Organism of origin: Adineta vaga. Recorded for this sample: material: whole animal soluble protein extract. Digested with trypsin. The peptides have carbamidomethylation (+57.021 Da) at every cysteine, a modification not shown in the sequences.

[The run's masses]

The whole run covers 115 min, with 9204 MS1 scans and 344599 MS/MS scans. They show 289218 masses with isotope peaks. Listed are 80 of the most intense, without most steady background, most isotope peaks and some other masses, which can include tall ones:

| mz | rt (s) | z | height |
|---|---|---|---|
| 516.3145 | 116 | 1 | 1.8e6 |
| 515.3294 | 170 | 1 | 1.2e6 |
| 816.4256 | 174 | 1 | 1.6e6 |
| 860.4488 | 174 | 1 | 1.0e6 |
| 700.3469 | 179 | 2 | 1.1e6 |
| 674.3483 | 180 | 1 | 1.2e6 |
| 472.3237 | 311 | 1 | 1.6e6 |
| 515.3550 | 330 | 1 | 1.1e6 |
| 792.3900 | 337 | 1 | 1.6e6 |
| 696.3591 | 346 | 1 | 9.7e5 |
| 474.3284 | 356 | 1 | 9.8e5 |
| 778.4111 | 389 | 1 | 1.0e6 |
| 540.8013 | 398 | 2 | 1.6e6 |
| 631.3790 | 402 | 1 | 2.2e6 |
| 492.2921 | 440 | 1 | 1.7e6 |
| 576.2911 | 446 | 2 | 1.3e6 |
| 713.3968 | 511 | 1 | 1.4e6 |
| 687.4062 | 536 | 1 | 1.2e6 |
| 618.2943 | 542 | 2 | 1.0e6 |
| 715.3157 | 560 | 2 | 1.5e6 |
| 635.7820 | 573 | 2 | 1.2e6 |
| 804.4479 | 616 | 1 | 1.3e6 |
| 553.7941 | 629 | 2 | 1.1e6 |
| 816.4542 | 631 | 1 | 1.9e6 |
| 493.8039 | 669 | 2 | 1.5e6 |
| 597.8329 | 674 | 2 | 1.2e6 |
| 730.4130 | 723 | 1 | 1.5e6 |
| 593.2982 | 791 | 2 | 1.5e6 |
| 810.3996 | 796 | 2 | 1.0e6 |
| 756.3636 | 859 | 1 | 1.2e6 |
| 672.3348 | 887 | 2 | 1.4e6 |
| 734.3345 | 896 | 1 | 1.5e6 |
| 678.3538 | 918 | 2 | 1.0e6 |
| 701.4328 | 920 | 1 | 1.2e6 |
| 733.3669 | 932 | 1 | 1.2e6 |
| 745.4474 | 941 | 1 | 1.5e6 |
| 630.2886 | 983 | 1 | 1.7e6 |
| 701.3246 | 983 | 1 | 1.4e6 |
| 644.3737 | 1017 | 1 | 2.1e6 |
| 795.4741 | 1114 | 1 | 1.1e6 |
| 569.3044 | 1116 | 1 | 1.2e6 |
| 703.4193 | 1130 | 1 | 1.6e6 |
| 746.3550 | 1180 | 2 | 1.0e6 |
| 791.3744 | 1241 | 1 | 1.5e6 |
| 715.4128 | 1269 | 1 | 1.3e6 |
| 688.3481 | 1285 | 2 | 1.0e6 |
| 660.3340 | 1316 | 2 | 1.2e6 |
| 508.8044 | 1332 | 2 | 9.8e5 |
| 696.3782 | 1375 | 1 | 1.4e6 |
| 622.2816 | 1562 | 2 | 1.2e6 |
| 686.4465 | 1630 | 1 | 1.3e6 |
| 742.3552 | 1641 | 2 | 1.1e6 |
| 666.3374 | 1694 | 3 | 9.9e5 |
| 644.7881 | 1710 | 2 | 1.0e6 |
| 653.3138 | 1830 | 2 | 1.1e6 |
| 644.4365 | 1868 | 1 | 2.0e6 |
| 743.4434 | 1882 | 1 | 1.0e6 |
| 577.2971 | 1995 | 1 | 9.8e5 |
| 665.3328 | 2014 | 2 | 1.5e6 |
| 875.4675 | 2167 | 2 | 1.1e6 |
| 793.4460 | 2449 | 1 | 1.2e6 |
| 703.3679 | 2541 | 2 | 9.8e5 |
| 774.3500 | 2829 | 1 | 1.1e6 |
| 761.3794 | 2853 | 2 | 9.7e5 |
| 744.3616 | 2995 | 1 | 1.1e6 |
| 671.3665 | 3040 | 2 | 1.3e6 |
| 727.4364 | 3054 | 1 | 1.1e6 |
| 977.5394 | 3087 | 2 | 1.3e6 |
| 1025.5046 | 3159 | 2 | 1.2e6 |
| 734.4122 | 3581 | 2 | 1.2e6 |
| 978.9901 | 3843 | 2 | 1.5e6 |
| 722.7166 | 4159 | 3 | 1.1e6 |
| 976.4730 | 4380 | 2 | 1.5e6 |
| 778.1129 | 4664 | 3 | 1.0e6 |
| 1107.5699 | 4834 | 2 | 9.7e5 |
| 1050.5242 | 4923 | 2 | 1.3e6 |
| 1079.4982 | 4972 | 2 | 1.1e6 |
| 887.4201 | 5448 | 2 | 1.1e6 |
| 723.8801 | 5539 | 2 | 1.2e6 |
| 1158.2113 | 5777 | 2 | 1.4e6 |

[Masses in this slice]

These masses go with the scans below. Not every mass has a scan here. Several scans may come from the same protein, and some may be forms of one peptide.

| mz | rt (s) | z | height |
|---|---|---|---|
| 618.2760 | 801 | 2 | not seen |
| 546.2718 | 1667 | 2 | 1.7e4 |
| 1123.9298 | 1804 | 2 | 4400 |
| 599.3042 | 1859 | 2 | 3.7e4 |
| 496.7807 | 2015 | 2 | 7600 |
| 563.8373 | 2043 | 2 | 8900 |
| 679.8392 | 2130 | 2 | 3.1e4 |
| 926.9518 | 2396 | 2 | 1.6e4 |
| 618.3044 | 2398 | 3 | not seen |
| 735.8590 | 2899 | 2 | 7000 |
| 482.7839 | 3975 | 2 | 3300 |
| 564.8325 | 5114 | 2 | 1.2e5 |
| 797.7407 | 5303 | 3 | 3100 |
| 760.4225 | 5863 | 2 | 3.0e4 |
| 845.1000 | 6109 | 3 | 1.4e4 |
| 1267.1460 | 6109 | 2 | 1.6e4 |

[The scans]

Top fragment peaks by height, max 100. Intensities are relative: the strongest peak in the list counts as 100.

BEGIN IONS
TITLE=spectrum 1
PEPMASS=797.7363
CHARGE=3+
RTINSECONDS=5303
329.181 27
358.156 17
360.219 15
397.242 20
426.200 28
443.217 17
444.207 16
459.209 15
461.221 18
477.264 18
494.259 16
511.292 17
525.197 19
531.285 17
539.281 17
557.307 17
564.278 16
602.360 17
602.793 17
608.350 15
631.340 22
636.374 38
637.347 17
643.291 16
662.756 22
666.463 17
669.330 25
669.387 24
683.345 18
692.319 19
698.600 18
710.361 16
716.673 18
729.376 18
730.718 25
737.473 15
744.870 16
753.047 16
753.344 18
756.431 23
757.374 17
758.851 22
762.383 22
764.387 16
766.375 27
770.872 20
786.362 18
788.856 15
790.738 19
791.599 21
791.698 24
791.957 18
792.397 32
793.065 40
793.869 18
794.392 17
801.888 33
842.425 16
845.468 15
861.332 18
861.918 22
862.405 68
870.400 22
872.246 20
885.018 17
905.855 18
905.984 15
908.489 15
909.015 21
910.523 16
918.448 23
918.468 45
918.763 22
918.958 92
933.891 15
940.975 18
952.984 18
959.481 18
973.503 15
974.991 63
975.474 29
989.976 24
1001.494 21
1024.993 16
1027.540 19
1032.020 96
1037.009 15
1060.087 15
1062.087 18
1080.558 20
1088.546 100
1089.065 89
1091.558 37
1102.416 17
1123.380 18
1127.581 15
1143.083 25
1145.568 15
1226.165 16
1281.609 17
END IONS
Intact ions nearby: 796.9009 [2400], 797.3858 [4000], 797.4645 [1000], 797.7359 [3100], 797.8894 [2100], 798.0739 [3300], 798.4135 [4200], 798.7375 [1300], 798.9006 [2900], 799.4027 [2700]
Suggested sequence: TNLNLLSAHFDDIDWIYVNK (0.90)
Marked peaks:
360.219	y3
636.374	y5
861.918	y14^2
918.448	y15^2
974.991	y16^2
1032.020	y17^2
1088.546	y18^2
1145.568	y19^2
329.181	b3
443.217	b4
669.387	b6
756.431	b7
426.200	b4-17
539.281	b5-17

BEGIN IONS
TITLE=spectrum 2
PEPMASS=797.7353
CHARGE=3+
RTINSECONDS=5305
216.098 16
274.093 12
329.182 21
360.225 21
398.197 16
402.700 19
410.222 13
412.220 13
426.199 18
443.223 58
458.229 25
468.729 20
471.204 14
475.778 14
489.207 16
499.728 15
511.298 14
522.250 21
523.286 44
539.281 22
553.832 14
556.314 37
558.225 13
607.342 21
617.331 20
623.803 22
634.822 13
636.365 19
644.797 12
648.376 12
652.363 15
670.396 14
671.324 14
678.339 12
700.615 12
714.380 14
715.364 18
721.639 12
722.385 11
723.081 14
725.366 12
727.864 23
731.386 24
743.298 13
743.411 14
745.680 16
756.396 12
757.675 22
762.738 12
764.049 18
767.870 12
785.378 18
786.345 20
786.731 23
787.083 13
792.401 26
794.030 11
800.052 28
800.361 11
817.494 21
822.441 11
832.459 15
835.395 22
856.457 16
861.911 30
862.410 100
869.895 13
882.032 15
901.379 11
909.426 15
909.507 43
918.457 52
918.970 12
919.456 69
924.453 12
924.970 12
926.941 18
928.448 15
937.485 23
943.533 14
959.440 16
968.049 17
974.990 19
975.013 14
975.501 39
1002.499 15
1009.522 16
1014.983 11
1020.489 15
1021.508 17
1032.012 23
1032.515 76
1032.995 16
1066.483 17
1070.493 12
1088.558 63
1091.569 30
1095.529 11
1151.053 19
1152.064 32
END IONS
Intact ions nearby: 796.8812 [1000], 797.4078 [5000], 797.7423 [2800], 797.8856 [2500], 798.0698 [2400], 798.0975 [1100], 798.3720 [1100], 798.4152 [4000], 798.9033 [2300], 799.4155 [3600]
The same precursor as scan 1 and at about the same time. The peaks in common include scan 1's b4, y3, y5, y14^2, y15^2, y16^2, y17^2 and y18^2.
Suggested sequence: TNLNLLSAHFDDIDWIYVNK (0.99)
Marked peaks:
360.225	y3
523.286	y4
636.365	y5
822.441	y6
937.485	y7
861.911	y14^2
918.457	y15^2
974.990	y16^2
1032.012	y17^2
1088.558	y18^2
764.049	y19^3
216.098	b2
329.182	b3
443.223	b4
556.314	b5
671.324	b12^2
727.864	b13^2
785.378	b14^2
919.456	y7-18
426.199	b4-17
539.281	b5-17
652.363	b6-17
869.895	b15-17^2

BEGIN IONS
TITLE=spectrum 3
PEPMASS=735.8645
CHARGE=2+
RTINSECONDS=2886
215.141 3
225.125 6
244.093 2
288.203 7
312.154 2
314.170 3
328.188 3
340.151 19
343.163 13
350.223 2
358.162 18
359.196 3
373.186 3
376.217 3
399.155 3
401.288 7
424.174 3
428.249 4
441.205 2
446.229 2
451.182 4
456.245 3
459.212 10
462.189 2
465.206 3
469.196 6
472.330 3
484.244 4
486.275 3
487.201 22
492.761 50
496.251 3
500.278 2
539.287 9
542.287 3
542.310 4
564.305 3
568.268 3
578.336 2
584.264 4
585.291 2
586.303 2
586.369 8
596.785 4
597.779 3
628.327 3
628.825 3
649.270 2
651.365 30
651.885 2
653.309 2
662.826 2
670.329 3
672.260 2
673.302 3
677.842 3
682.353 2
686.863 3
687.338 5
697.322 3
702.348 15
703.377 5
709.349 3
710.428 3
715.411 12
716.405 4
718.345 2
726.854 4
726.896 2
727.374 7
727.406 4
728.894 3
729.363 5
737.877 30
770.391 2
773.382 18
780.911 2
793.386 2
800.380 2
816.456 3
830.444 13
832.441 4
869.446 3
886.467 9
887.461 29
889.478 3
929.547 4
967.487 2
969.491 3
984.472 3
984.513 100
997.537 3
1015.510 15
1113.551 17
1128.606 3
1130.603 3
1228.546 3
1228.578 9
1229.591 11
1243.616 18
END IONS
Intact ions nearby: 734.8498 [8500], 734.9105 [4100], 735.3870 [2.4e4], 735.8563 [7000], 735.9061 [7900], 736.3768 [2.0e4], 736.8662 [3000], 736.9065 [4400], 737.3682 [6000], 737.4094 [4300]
Suggested sequence: ELDEPGDENALLR (0.99)
Marked peaks:
288.203	y2
401.288	y3
472.330	y4
586.369	y5
715.411	y6
830.444	y7
887.461	y8
984.513	y9
492.761	y9^2
1113.551	y10
1228.578	y11
358.162	b3
487.201	b4
584.264	b5
869.446	y8-18
967.487	y9-17
484.244	y9-17^2
662.826	y12-17^2
225.125	b2-18
340.151	b3-18
469.196	b4-18
215.141	a2
459.212	a4
726.854	prec-18^2
244.093	internal EN
399.155	internal DEPG
1229.591	y11 M+1

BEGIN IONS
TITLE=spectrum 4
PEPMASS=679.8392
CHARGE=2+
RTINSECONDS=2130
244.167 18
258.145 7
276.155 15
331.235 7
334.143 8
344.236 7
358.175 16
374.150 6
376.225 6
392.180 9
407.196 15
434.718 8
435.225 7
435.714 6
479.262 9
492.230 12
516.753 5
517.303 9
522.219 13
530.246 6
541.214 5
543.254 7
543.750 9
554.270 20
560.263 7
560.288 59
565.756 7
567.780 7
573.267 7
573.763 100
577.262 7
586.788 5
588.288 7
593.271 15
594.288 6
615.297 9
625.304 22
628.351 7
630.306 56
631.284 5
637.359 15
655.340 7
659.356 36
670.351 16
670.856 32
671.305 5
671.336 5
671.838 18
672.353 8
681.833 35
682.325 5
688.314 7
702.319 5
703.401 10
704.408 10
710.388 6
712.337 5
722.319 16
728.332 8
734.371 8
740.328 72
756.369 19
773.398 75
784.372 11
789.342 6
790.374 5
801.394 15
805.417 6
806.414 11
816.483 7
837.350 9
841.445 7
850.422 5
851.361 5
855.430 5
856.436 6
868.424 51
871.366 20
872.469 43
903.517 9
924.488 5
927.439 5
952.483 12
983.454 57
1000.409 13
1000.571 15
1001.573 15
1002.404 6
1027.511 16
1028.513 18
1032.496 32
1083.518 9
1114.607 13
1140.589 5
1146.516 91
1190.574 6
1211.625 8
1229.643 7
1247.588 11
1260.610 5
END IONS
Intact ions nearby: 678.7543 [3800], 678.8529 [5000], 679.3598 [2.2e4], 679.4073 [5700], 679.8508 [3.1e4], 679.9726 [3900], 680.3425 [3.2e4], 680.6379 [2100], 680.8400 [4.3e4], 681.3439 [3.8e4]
Suggested sequence: VIYDKDAFMEK (0.99)
Marked peaks:
276.155	y2
407.196	y3
554.270	y4
625.304	y5
740.328	y6
868.424	y7
434.718	y7^2
983.454	y8
492.230	y8^2
1146.516	y9
573.763	y9^2
630.306	y10^2
376.225	b3
734.371	b6
805.417	b7
952.483	b8
1083.518	b9
258.145	y2-18
722.319	y6-18
850.422	y7-18
924.488	a8
334.143	internal DAF
522.219	internal YDKD
Another precursor seems to contribute: KDNPSLSVADIAK (2+), giving y3 331.235, b3 358.175, y5 517.303, b6 655.340, y7 703.401, y8 816.483, b8 841.445, y9 903.517, y10 1000.571, b10 1027.511, y11 1114.607, b11 1140.589, b12 1211.625, y12 1229.643

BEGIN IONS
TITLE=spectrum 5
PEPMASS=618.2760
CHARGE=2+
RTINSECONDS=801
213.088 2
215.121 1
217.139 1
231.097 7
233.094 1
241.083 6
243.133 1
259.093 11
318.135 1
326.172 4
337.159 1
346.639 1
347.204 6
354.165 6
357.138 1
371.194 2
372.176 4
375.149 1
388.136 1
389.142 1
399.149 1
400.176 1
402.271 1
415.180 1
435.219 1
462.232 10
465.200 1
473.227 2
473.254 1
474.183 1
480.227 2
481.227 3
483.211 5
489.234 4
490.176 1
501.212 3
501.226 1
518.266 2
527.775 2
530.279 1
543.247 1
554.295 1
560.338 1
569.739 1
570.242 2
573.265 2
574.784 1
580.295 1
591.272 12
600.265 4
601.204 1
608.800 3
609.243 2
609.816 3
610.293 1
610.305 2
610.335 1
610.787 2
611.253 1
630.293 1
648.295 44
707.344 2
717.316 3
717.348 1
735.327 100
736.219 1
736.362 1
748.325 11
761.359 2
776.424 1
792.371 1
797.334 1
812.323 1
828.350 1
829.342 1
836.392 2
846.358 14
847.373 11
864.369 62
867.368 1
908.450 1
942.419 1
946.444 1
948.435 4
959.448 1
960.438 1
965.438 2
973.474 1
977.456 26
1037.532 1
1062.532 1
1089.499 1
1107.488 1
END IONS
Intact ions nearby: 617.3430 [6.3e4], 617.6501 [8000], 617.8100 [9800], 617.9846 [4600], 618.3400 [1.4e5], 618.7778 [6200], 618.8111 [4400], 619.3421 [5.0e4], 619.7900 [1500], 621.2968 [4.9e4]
Suggested sequence: EELESGEDTAR (0.99)
Marked peaks:
347.204	y3
462.232	y4
591.272	y5
648.295	y6
735.327	y7
864.369	y8
977.456	y9
489.234	y9^2
259.093	b2
372.176	b3
501.226	b4
573.265	y5-18
630.293	y6-18
717.316	y7-18
846.358	y8-18
959.448	y9-18
960.438	y9-17
480.227	y9-18^2
241.083	b2-18
354.165	b3-18
483.211	b4-18
570.242	b5-18
231.097	a2
473.227	a4
243.133	internal EL

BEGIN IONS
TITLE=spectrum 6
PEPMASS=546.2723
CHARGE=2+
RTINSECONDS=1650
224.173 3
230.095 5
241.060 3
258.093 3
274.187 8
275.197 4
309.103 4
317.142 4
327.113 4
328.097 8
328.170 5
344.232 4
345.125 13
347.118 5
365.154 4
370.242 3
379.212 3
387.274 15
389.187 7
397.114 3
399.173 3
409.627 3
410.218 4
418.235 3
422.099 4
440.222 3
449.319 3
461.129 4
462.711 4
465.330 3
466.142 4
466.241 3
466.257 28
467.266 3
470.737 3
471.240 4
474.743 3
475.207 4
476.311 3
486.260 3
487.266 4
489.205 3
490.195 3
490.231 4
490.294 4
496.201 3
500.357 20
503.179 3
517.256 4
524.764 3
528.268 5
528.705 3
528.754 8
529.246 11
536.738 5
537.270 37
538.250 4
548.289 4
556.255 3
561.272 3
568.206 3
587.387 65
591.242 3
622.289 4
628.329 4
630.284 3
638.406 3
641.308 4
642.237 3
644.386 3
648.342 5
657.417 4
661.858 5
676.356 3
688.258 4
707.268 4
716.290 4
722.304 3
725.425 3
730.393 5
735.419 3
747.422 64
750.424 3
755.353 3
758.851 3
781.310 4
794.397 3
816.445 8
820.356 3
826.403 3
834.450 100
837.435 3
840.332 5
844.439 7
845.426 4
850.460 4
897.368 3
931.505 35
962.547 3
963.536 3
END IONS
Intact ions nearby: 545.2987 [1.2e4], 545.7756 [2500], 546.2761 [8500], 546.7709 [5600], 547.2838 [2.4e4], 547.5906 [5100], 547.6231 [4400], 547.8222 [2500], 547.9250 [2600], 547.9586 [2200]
Suggested sequence: CPSCSLIVR (0.99)
Marked peaks:
274.187	y2
387.274	y3
500.357	y4
587.387	y5
747.422	y6
834.450	y7
931.505	y8
466.257	y8^2
258.093	b2
345.125	b3
370.242	y3-17
730.393	y6-17
816.445	y7-18
327.113	b3-18
230.095	a2
537.270	prec-18^2

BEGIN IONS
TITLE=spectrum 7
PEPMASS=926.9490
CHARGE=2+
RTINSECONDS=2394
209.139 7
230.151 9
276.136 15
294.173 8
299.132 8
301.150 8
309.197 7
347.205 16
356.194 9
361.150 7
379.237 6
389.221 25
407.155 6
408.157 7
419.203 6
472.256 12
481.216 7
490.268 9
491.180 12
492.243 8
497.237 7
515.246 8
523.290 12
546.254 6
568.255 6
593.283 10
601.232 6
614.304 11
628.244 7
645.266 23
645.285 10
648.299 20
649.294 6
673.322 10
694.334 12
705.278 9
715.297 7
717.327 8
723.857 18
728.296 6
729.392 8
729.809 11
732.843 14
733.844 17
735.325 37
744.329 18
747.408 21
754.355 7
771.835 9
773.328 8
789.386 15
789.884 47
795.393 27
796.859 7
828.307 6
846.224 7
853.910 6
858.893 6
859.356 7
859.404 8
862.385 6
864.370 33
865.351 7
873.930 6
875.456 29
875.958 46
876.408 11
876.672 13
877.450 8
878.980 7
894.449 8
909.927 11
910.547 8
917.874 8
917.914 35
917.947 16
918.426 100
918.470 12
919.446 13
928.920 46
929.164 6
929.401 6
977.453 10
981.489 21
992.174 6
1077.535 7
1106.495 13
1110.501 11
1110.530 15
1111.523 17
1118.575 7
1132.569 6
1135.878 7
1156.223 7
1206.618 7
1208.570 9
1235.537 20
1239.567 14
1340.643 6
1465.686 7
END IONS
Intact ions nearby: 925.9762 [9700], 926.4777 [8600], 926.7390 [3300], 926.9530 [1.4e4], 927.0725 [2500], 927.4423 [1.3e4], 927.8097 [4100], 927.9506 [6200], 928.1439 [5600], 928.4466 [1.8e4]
Compared with scan 5, the neutral mass is about 617.35 Da heavier. The peaks in common include that scan's y3, y6, y7, y8 and y9. Shifted by that mass: scan 5's b4 to 1118.575 (b9 here).
Suggested sequence: FQITKEELESGEDTAR (0.99)
Marked peaks:
347.205	y3
648.299	y6
735.325	y7
864.370	y8
977.453	y9
1106.495	y10
1235.537	y11
732.843	y13^2
789.386	y14^2
276.136	b2
389.221	b3
490.268	b4
747.408	b6
1118.575	b9
717.327	y7-18
673.322	y12-18^2
472.256	b4-18
729.392	b6-18
859.404	b7-17
917.947	prec-18^2
918.426	prec-17^2

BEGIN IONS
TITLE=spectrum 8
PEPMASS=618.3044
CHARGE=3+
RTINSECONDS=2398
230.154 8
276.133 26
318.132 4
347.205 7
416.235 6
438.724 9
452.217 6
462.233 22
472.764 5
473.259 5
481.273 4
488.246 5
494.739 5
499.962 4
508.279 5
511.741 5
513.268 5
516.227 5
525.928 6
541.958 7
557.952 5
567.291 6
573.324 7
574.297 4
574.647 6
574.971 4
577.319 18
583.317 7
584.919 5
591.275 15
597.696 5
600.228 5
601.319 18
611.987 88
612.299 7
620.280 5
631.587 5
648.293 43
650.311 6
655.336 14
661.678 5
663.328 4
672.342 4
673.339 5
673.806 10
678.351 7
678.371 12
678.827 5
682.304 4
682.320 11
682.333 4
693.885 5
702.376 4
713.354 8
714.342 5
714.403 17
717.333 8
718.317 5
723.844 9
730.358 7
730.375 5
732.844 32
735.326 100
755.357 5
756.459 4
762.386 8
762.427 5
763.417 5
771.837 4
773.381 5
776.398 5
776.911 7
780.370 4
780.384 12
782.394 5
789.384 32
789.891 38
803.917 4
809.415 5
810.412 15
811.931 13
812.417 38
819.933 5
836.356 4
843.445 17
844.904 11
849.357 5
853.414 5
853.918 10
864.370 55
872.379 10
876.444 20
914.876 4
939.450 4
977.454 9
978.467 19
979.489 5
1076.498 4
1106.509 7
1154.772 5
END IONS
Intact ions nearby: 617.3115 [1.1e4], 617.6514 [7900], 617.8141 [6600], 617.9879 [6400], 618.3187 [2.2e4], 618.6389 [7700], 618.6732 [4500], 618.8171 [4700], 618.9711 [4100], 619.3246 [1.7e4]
Same neutral mass as scan 7, in a different charge state and at about the same time. The peaks in common include scan 7's b2, y3, y6, y7, y8, y9, y13^2 and y14^2.
Suggested sequence: FQITKEELESGEDTAR (0.99)
Marked peaks:
347.205	y3
462.233	y4
591.275	y5
648.293	y6
735.326	y7
864.370	y8
977.454	y9
682.320	y12^2
732.844	y13^2
789.384	y14^2
853.414	y15^2
276.133	b2
876.444	b7
438.724	b7^2
673.806	y12-17^2
723.844	y13-18^2
780.384	y14-18^2
844.904	y15-17^2
730.375	b6-17
612.299	prec-18^3
789.891	y14^2 M+1
853.918	y15^2 M+1

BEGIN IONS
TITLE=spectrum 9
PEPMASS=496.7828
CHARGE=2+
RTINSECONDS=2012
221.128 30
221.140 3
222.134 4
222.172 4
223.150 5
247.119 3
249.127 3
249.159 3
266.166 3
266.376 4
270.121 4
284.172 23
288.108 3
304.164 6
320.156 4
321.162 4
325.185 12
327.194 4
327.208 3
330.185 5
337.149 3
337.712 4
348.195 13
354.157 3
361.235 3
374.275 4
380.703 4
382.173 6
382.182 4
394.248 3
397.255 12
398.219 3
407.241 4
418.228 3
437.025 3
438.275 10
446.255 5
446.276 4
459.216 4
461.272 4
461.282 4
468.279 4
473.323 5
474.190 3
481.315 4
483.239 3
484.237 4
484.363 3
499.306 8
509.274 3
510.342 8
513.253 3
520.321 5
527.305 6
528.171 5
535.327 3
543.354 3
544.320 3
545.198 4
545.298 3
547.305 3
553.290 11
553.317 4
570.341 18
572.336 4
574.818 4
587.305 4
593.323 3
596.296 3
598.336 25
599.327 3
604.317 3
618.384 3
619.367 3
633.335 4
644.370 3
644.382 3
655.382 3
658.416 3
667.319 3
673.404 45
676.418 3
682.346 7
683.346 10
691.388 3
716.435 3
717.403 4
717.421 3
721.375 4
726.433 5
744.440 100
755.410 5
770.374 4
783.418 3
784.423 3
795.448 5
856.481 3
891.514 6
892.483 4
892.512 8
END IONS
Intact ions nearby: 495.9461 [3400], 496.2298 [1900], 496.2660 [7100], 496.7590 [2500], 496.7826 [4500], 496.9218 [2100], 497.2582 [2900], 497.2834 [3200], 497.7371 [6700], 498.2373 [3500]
Suggested sequence: TFAYLLHK (0.99)
Marked peaks:
284.172	y2
397.255	y3
510.342	y4
673.404	y5
744.440	y6
891.514	y7
446.255	y7^2
249.127	b2
320.156	b3
691.388	b6-18
221.128	a2
348.195	internal AYL

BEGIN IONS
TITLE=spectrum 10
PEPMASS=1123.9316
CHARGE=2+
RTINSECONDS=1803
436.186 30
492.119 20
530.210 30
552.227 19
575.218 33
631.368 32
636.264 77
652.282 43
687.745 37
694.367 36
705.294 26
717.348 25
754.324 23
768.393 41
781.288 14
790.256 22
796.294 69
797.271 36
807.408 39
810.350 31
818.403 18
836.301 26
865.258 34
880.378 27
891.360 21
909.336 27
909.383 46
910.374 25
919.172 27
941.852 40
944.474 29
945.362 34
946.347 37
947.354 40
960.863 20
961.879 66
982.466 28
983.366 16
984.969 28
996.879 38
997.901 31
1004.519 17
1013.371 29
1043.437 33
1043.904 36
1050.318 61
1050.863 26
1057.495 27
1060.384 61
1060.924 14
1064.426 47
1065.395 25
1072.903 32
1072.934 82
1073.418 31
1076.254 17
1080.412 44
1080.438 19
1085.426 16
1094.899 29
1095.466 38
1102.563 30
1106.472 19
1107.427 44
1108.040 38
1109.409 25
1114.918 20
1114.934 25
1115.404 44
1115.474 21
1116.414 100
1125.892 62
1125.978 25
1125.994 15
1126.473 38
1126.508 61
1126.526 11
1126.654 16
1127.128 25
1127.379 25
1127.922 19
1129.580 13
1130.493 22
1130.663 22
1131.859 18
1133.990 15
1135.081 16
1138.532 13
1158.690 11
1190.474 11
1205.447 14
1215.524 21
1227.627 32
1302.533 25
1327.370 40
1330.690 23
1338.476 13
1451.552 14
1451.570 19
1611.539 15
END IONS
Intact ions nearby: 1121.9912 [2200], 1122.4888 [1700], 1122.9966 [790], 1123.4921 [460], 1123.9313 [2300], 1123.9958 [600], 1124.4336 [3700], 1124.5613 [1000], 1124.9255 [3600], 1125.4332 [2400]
Suggested sequence: unassigned

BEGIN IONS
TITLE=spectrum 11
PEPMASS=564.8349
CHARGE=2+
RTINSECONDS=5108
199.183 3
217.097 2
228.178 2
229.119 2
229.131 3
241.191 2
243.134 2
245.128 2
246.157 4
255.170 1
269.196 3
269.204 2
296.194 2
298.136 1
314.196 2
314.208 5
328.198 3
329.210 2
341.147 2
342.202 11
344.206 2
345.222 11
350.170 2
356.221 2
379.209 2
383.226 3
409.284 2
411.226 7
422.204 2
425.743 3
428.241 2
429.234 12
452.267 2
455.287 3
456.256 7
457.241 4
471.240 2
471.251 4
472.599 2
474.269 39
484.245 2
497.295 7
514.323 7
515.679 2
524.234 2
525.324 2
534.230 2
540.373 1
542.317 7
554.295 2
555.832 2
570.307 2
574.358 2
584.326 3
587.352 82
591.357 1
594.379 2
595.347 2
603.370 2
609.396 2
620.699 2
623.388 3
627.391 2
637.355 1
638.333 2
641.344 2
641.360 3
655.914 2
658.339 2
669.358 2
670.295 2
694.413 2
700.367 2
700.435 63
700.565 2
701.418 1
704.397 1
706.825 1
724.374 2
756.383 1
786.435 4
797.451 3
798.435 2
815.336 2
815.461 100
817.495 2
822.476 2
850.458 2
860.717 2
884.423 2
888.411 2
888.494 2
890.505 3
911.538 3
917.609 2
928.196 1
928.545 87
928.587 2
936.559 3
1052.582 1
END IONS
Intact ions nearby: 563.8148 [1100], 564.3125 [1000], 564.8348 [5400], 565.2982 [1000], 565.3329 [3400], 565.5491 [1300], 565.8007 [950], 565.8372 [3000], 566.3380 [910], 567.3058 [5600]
Suggested sequence: SLLDLIEVAR (0.99)
Marked peaks:
246.157	y2
345.222	y3
474.269	y4
587.352	y5
700.435	y6
815.461	y7
928.545	y8
314.208	b3
429.234	b4
542.317	b5
229.131	y2-17
328.198	y3-17
456.256	y4-18
457.241	y4-17
797.451	y7-18
798.435	y7-17
296.194	b3-18
411.226	b4-18
514.323	a5
555.832	prec-18^2
229.119	internal LD
243.134	internal IE
342.202	internal LLD
356.221	internal LIE
455.287	internal LLDL

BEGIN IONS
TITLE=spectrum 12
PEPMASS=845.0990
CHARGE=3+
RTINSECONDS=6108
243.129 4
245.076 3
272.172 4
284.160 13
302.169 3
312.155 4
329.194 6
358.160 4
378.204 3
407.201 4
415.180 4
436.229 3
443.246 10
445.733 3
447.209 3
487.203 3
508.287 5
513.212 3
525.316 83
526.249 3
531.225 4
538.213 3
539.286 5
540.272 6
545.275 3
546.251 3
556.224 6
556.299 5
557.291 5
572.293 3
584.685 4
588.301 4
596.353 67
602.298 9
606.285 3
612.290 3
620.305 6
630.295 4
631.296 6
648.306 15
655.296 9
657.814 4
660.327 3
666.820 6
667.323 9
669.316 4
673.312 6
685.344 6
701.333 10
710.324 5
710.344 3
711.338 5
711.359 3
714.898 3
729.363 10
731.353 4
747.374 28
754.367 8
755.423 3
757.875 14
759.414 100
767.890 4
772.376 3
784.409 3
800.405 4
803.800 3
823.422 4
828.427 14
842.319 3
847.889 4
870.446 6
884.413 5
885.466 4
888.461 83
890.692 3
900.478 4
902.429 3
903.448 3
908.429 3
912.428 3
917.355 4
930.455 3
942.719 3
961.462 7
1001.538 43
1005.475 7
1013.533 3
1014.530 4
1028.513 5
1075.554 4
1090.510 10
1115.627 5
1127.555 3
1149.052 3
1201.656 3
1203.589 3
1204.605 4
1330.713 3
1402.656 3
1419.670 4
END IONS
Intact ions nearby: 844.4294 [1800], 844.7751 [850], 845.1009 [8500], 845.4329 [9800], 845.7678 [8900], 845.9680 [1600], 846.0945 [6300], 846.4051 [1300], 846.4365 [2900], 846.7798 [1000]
Suggested sequence: SSLSCVVVDELETLLEYAPVGPR (0.90)
Marked peaks:
272.172	y2
329.194	y3
525.316	y5
596.353	y6
759.414	y7
888.461	y8
1001.538	y9
1419.670	b13
508.287	y5-17
870.446	y8-18
245.076	internal DE
358.160	internal DEL
487.203	internal DELE

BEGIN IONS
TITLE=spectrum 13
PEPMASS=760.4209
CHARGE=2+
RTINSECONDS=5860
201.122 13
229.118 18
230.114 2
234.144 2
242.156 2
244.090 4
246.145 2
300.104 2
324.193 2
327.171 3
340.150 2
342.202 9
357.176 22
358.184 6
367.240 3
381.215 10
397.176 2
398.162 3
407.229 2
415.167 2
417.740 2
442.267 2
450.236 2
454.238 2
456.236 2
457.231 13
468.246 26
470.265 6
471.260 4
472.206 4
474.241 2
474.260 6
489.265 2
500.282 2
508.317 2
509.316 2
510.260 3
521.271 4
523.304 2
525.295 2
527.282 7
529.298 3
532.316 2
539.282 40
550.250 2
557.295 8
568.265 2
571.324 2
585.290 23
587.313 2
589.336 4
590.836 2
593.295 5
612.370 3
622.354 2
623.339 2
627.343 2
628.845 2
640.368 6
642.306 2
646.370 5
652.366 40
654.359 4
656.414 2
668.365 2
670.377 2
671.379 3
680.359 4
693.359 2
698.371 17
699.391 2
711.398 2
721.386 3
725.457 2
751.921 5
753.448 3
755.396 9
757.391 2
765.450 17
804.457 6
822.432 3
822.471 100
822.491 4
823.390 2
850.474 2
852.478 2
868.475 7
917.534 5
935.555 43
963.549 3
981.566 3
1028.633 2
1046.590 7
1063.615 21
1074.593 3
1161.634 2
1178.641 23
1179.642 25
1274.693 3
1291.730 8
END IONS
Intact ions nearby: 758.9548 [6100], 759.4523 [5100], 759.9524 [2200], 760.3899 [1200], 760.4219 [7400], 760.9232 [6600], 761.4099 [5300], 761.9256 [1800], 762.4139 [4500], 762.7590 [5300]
Suggested sequence: DILDQLGLLASFSK (0.99)
Marked peaks:
234.144	y2
381.215	y3
468.246	y4
539.282	y5
652.366	y6
765.450	y7
822.471	y8
935.555	y9
1063.615	y10
532.316	y10^2
1178.641	y11
1291.730	y12
646.370	y12^2
229.118	b2
342.202	b3
457.231	b4
585.290	b5
698.371	b6
755.396	b7
868.475	b8
981.566	b9
450.236	y4-18
521.271	y5-18
804.457	y8-18
1046.590	y10-17
523.304	y10-18^2
1274.693	y12-17
324.193	b3-18
568.265	b5-17
680.359	b6-18
850.474	b8-18
963.549	b9-18
201.122	a2
557.295	a5
670.377	a6
357.176	internal LDQ
1179.642	y11 M+1

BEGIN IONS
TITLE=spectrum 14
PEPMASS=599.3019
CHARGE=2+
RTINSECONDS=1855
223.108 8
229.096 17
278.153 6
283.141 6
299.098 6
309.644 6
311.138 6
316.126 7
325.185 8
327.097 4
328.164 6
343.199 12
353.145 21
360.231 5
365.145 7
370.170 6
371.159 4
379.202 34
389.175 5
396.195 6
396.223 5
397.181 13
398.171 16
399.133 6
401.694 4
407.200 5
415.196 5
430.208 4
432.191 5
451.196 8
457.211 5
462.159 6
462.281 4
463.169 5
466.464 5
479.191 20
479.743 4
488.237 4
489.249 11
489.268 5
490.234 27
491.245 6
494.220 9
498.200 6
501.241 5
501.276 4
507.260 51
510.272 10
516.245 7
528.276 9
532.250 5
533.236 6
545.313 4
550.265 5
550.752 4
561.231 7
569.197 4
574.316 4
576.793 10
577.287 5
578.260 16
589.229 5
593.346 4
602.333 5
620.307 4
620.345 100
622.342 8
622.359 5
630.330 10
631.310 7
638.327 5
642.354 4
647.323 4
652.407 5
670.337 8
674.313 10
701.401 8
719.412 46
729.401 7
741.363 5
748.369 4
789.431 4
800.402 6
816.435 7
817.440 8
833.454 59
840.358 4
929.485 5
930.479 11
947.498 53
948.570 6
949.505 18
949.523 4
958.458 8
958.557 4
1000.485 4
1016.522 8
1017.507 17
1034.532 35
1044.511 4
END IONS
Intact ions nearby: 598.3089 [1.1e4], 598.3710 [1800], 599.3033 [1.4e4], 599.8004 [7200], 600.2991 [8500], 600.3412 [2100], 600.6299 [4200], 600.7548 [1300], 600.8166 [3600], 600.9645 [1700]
Suggested sequence: YSNNVLQTMK (0.99)
Marked peaks:
278.153	y2
379.202	y3
507.260	y4
620.345	y5
719.412	y6
833.454	y7
947.498	y8
1034.532	y9
365.145	b3
479.191	b4
578.260	b5
489.249	y4-18
490.234	y4-17
602.333	y5-18
701.401	y6-18
816.435	y7-17
929.485	y8-18
930.479	y8-17
1016.522	y9-18
1017.507	y9-17
462.159	b4-17
561.231	b5-17
674.313	b6-17
223.108	a2
451.196	a4
550.265	a5
316.126	internal SNN
325.185	internal LQT-18
328.164	internal NNV
343.199	internal LQT
415.196	internal SNNV

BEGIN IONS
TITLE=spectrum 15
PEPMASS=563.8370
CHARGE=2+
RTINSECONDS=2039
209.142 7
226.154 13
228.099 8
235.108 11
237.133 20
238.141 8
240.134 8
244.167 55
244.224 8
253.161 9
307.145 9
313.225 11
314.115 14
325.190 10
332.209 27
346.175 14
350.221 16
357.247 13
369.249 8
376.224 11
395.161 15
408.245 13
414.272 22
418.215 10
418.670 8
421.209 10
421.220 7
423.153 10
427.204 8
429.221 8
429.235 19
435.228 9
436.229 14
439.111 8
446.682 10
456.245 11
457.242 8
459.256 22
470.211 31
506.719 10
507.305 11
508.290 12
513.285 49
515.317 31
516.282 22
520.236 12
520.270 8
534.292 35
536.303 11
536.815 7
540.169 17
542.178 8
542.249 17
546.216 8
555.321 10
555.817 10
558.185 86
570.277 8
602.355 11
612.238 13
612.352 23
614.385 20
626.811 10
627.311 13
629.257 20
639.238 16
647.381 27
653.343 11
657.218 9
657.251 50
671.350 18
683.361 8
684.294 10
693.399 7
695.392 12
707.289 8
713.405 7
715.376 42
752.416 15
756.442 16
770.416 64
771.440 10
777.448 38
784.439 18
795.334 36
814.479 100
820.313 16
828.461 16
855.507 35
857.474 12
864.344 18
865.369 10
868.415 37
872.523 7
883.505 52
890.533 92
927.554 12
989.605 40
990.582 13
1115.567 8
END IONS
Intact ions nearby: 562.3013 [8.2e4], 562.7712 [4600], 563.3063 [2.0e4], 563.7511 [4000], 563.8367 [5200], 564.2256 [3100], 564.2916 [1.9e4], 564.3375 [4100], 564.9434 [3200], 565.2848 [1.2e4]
Suggested sequence: HVVYITGLPK (0.98)
Marked peaks:
244.167	y2
357.247	y3
414.272	y4
515.317	y5
890.533	y8
989.605	y9
237.133	b2
612.352	b5
713.405	b6
770.416	b7
883.505	b8
226.154	y2-18
872.523	y8-18
695.392	b6-18
752.416	b7-18
209.142	a2
855.507	a8
555.321	prec-17^2
376.224	internal VYI
435.228	internal YITG
555.817	prec-17^2 M+1

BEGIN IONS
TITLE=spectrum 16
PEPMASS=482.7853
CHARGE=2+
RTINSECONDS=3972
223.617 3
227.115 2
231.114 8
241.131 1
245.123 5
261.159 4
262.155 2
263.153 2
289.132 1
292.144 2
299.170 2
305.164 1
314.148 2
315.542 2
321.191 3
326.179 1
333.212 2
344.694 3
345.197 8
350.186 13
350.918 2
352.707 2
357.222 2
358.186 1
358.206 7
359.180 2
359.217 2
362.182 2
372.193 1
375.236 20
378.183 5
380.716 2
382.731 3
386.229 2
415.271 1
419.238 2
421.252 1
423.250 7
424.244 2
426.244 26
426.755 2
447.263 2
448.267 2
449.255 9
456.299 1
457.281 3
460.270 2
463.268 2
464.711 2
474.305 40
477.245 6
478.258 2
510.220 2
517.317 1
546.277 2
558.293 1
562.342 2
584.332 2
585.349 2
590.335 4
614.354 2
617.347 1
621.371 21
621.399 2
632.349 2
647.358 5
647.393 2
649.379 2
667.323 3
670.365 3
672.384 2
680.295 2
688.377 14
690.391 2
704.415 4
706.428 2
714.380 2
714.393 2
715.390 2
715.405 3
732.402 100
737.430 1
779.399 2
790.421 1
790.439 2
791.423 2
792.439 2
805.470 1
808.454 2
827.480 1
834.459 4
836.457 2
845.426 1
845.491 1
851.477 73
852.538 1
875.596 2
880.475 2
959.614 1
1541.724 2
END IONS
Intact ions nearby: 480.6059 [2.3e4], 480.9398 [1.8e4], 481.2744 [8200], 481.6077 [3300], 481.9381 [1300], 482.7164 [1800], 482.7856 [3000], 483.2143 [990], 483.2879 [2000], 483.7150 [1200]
Suggested sequence: LFT[Dehydrated]FVLSR (0.90)
Marked peaks:
262.155	y2
375.236	y3
474.305	y4
621.371	y5
704.415	y6
352.707	y6^2
851.477	y7
426.244	y7^2
261.159	b2
590.335	b5
790.439	b7
245.123	y2-17
357.222	y3-18
358.206	y3-17
456.299	y4-18
457.281	y4-17
834.459	y7-17
562.342	a5
231.114	internal FT[Dehydrated]
378.183	internal FT[Dehydrated]F
447.263	internal FVLS

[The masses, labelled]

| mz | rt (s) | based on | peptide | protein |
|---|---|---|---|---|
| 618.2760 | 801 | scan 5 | EELESGEDTAR | Uncharacterized protein (A0A818M9Z4) |
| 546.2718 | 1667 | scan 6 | CPSCSLIVR | Uncharacterized protein (A0A818M9Z4) |
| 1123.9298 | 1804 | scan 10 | unknown | - |
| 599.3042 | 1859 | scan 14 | YSNNVLQTMK | Vesicle-fusing ATPase (A0A815RZ31) |
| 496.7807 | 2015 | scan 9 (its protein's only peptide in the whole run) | TFAYLLHK | Globin domain-containing protein (A0A814RF13) (rests on one peptide) |
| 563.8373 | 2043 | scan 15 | HVVYITGLPK | RRM domain-containing protein (A0A818P8W2) |
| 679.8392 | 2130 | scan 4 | VIYDKDAFMEK | Uncharacterized protein (A0A818M9Z4) |
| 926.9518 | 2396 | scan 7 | FQITKEELESGEDTAR | Uncharacterized protein (A0A818M9Z4) |
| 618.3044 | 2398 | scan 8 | FQITKEELESGEDTAR | Uncharacterized protein (A0A818M9Z4) |
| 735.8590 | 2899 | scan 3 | ELDEPGDENALLR | RRM domain-containing protein (A0A818P8W2) |
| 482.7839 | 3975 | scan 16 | LFT[Dehydrated]FVLSR | Vesicle-fusing ATPase (A0A815RZ31) |
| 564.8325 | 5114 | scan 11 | SLLDLIEVAR | Vesicle-fusing ATPase (A0A815RZ31) |
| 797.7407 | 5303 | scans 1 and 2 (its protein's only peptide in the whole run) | TNLNLLSAHFDDIDWIYVNK | Uncharacterized protein (A0A814SWD3) (rests on one peptide) |
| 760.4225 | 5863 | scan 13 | DILDQLGLLASFSK | Vesicle-fusing ATPase (A0A815RZ31) |
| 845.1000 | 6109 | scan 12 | SSLSCVVVDELETLLEYAPVGPR | Vesicle-fusing ATPase (A0A815RZ31) |
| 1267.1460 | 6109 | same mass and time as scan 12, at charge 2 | SSLSCVVVDELETLLEYAPVGPR | Vesicle-fusing ATPase (A0A815RZ31) |

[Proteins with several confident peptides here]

- Scans 3 and 15: 2 peptides of RRM domain-containing protein (IZO911_LOCUS11301, A0A818P8W2, Adineta steineri). These scans cover residues 255-277 of its 504 residues.
- Scans 4, 5, 6, 7 and 8: 4 peptides of Uncharacterized protein (OKA104_LOCUS5819, A0A818M9Z4, Adineta steineri). These scans cover residues 625-660 of its 676 residues.
- Scans 11, 12, 13, 14 and 16: 5 peptides of Vesicle-fusing ATPase (XAT740_LOCUS38593, A0A815RZ31, Adineta ricciae). These scans cover residues 600-632, 655-668, 715-724 and 821-828 of its 962 residues.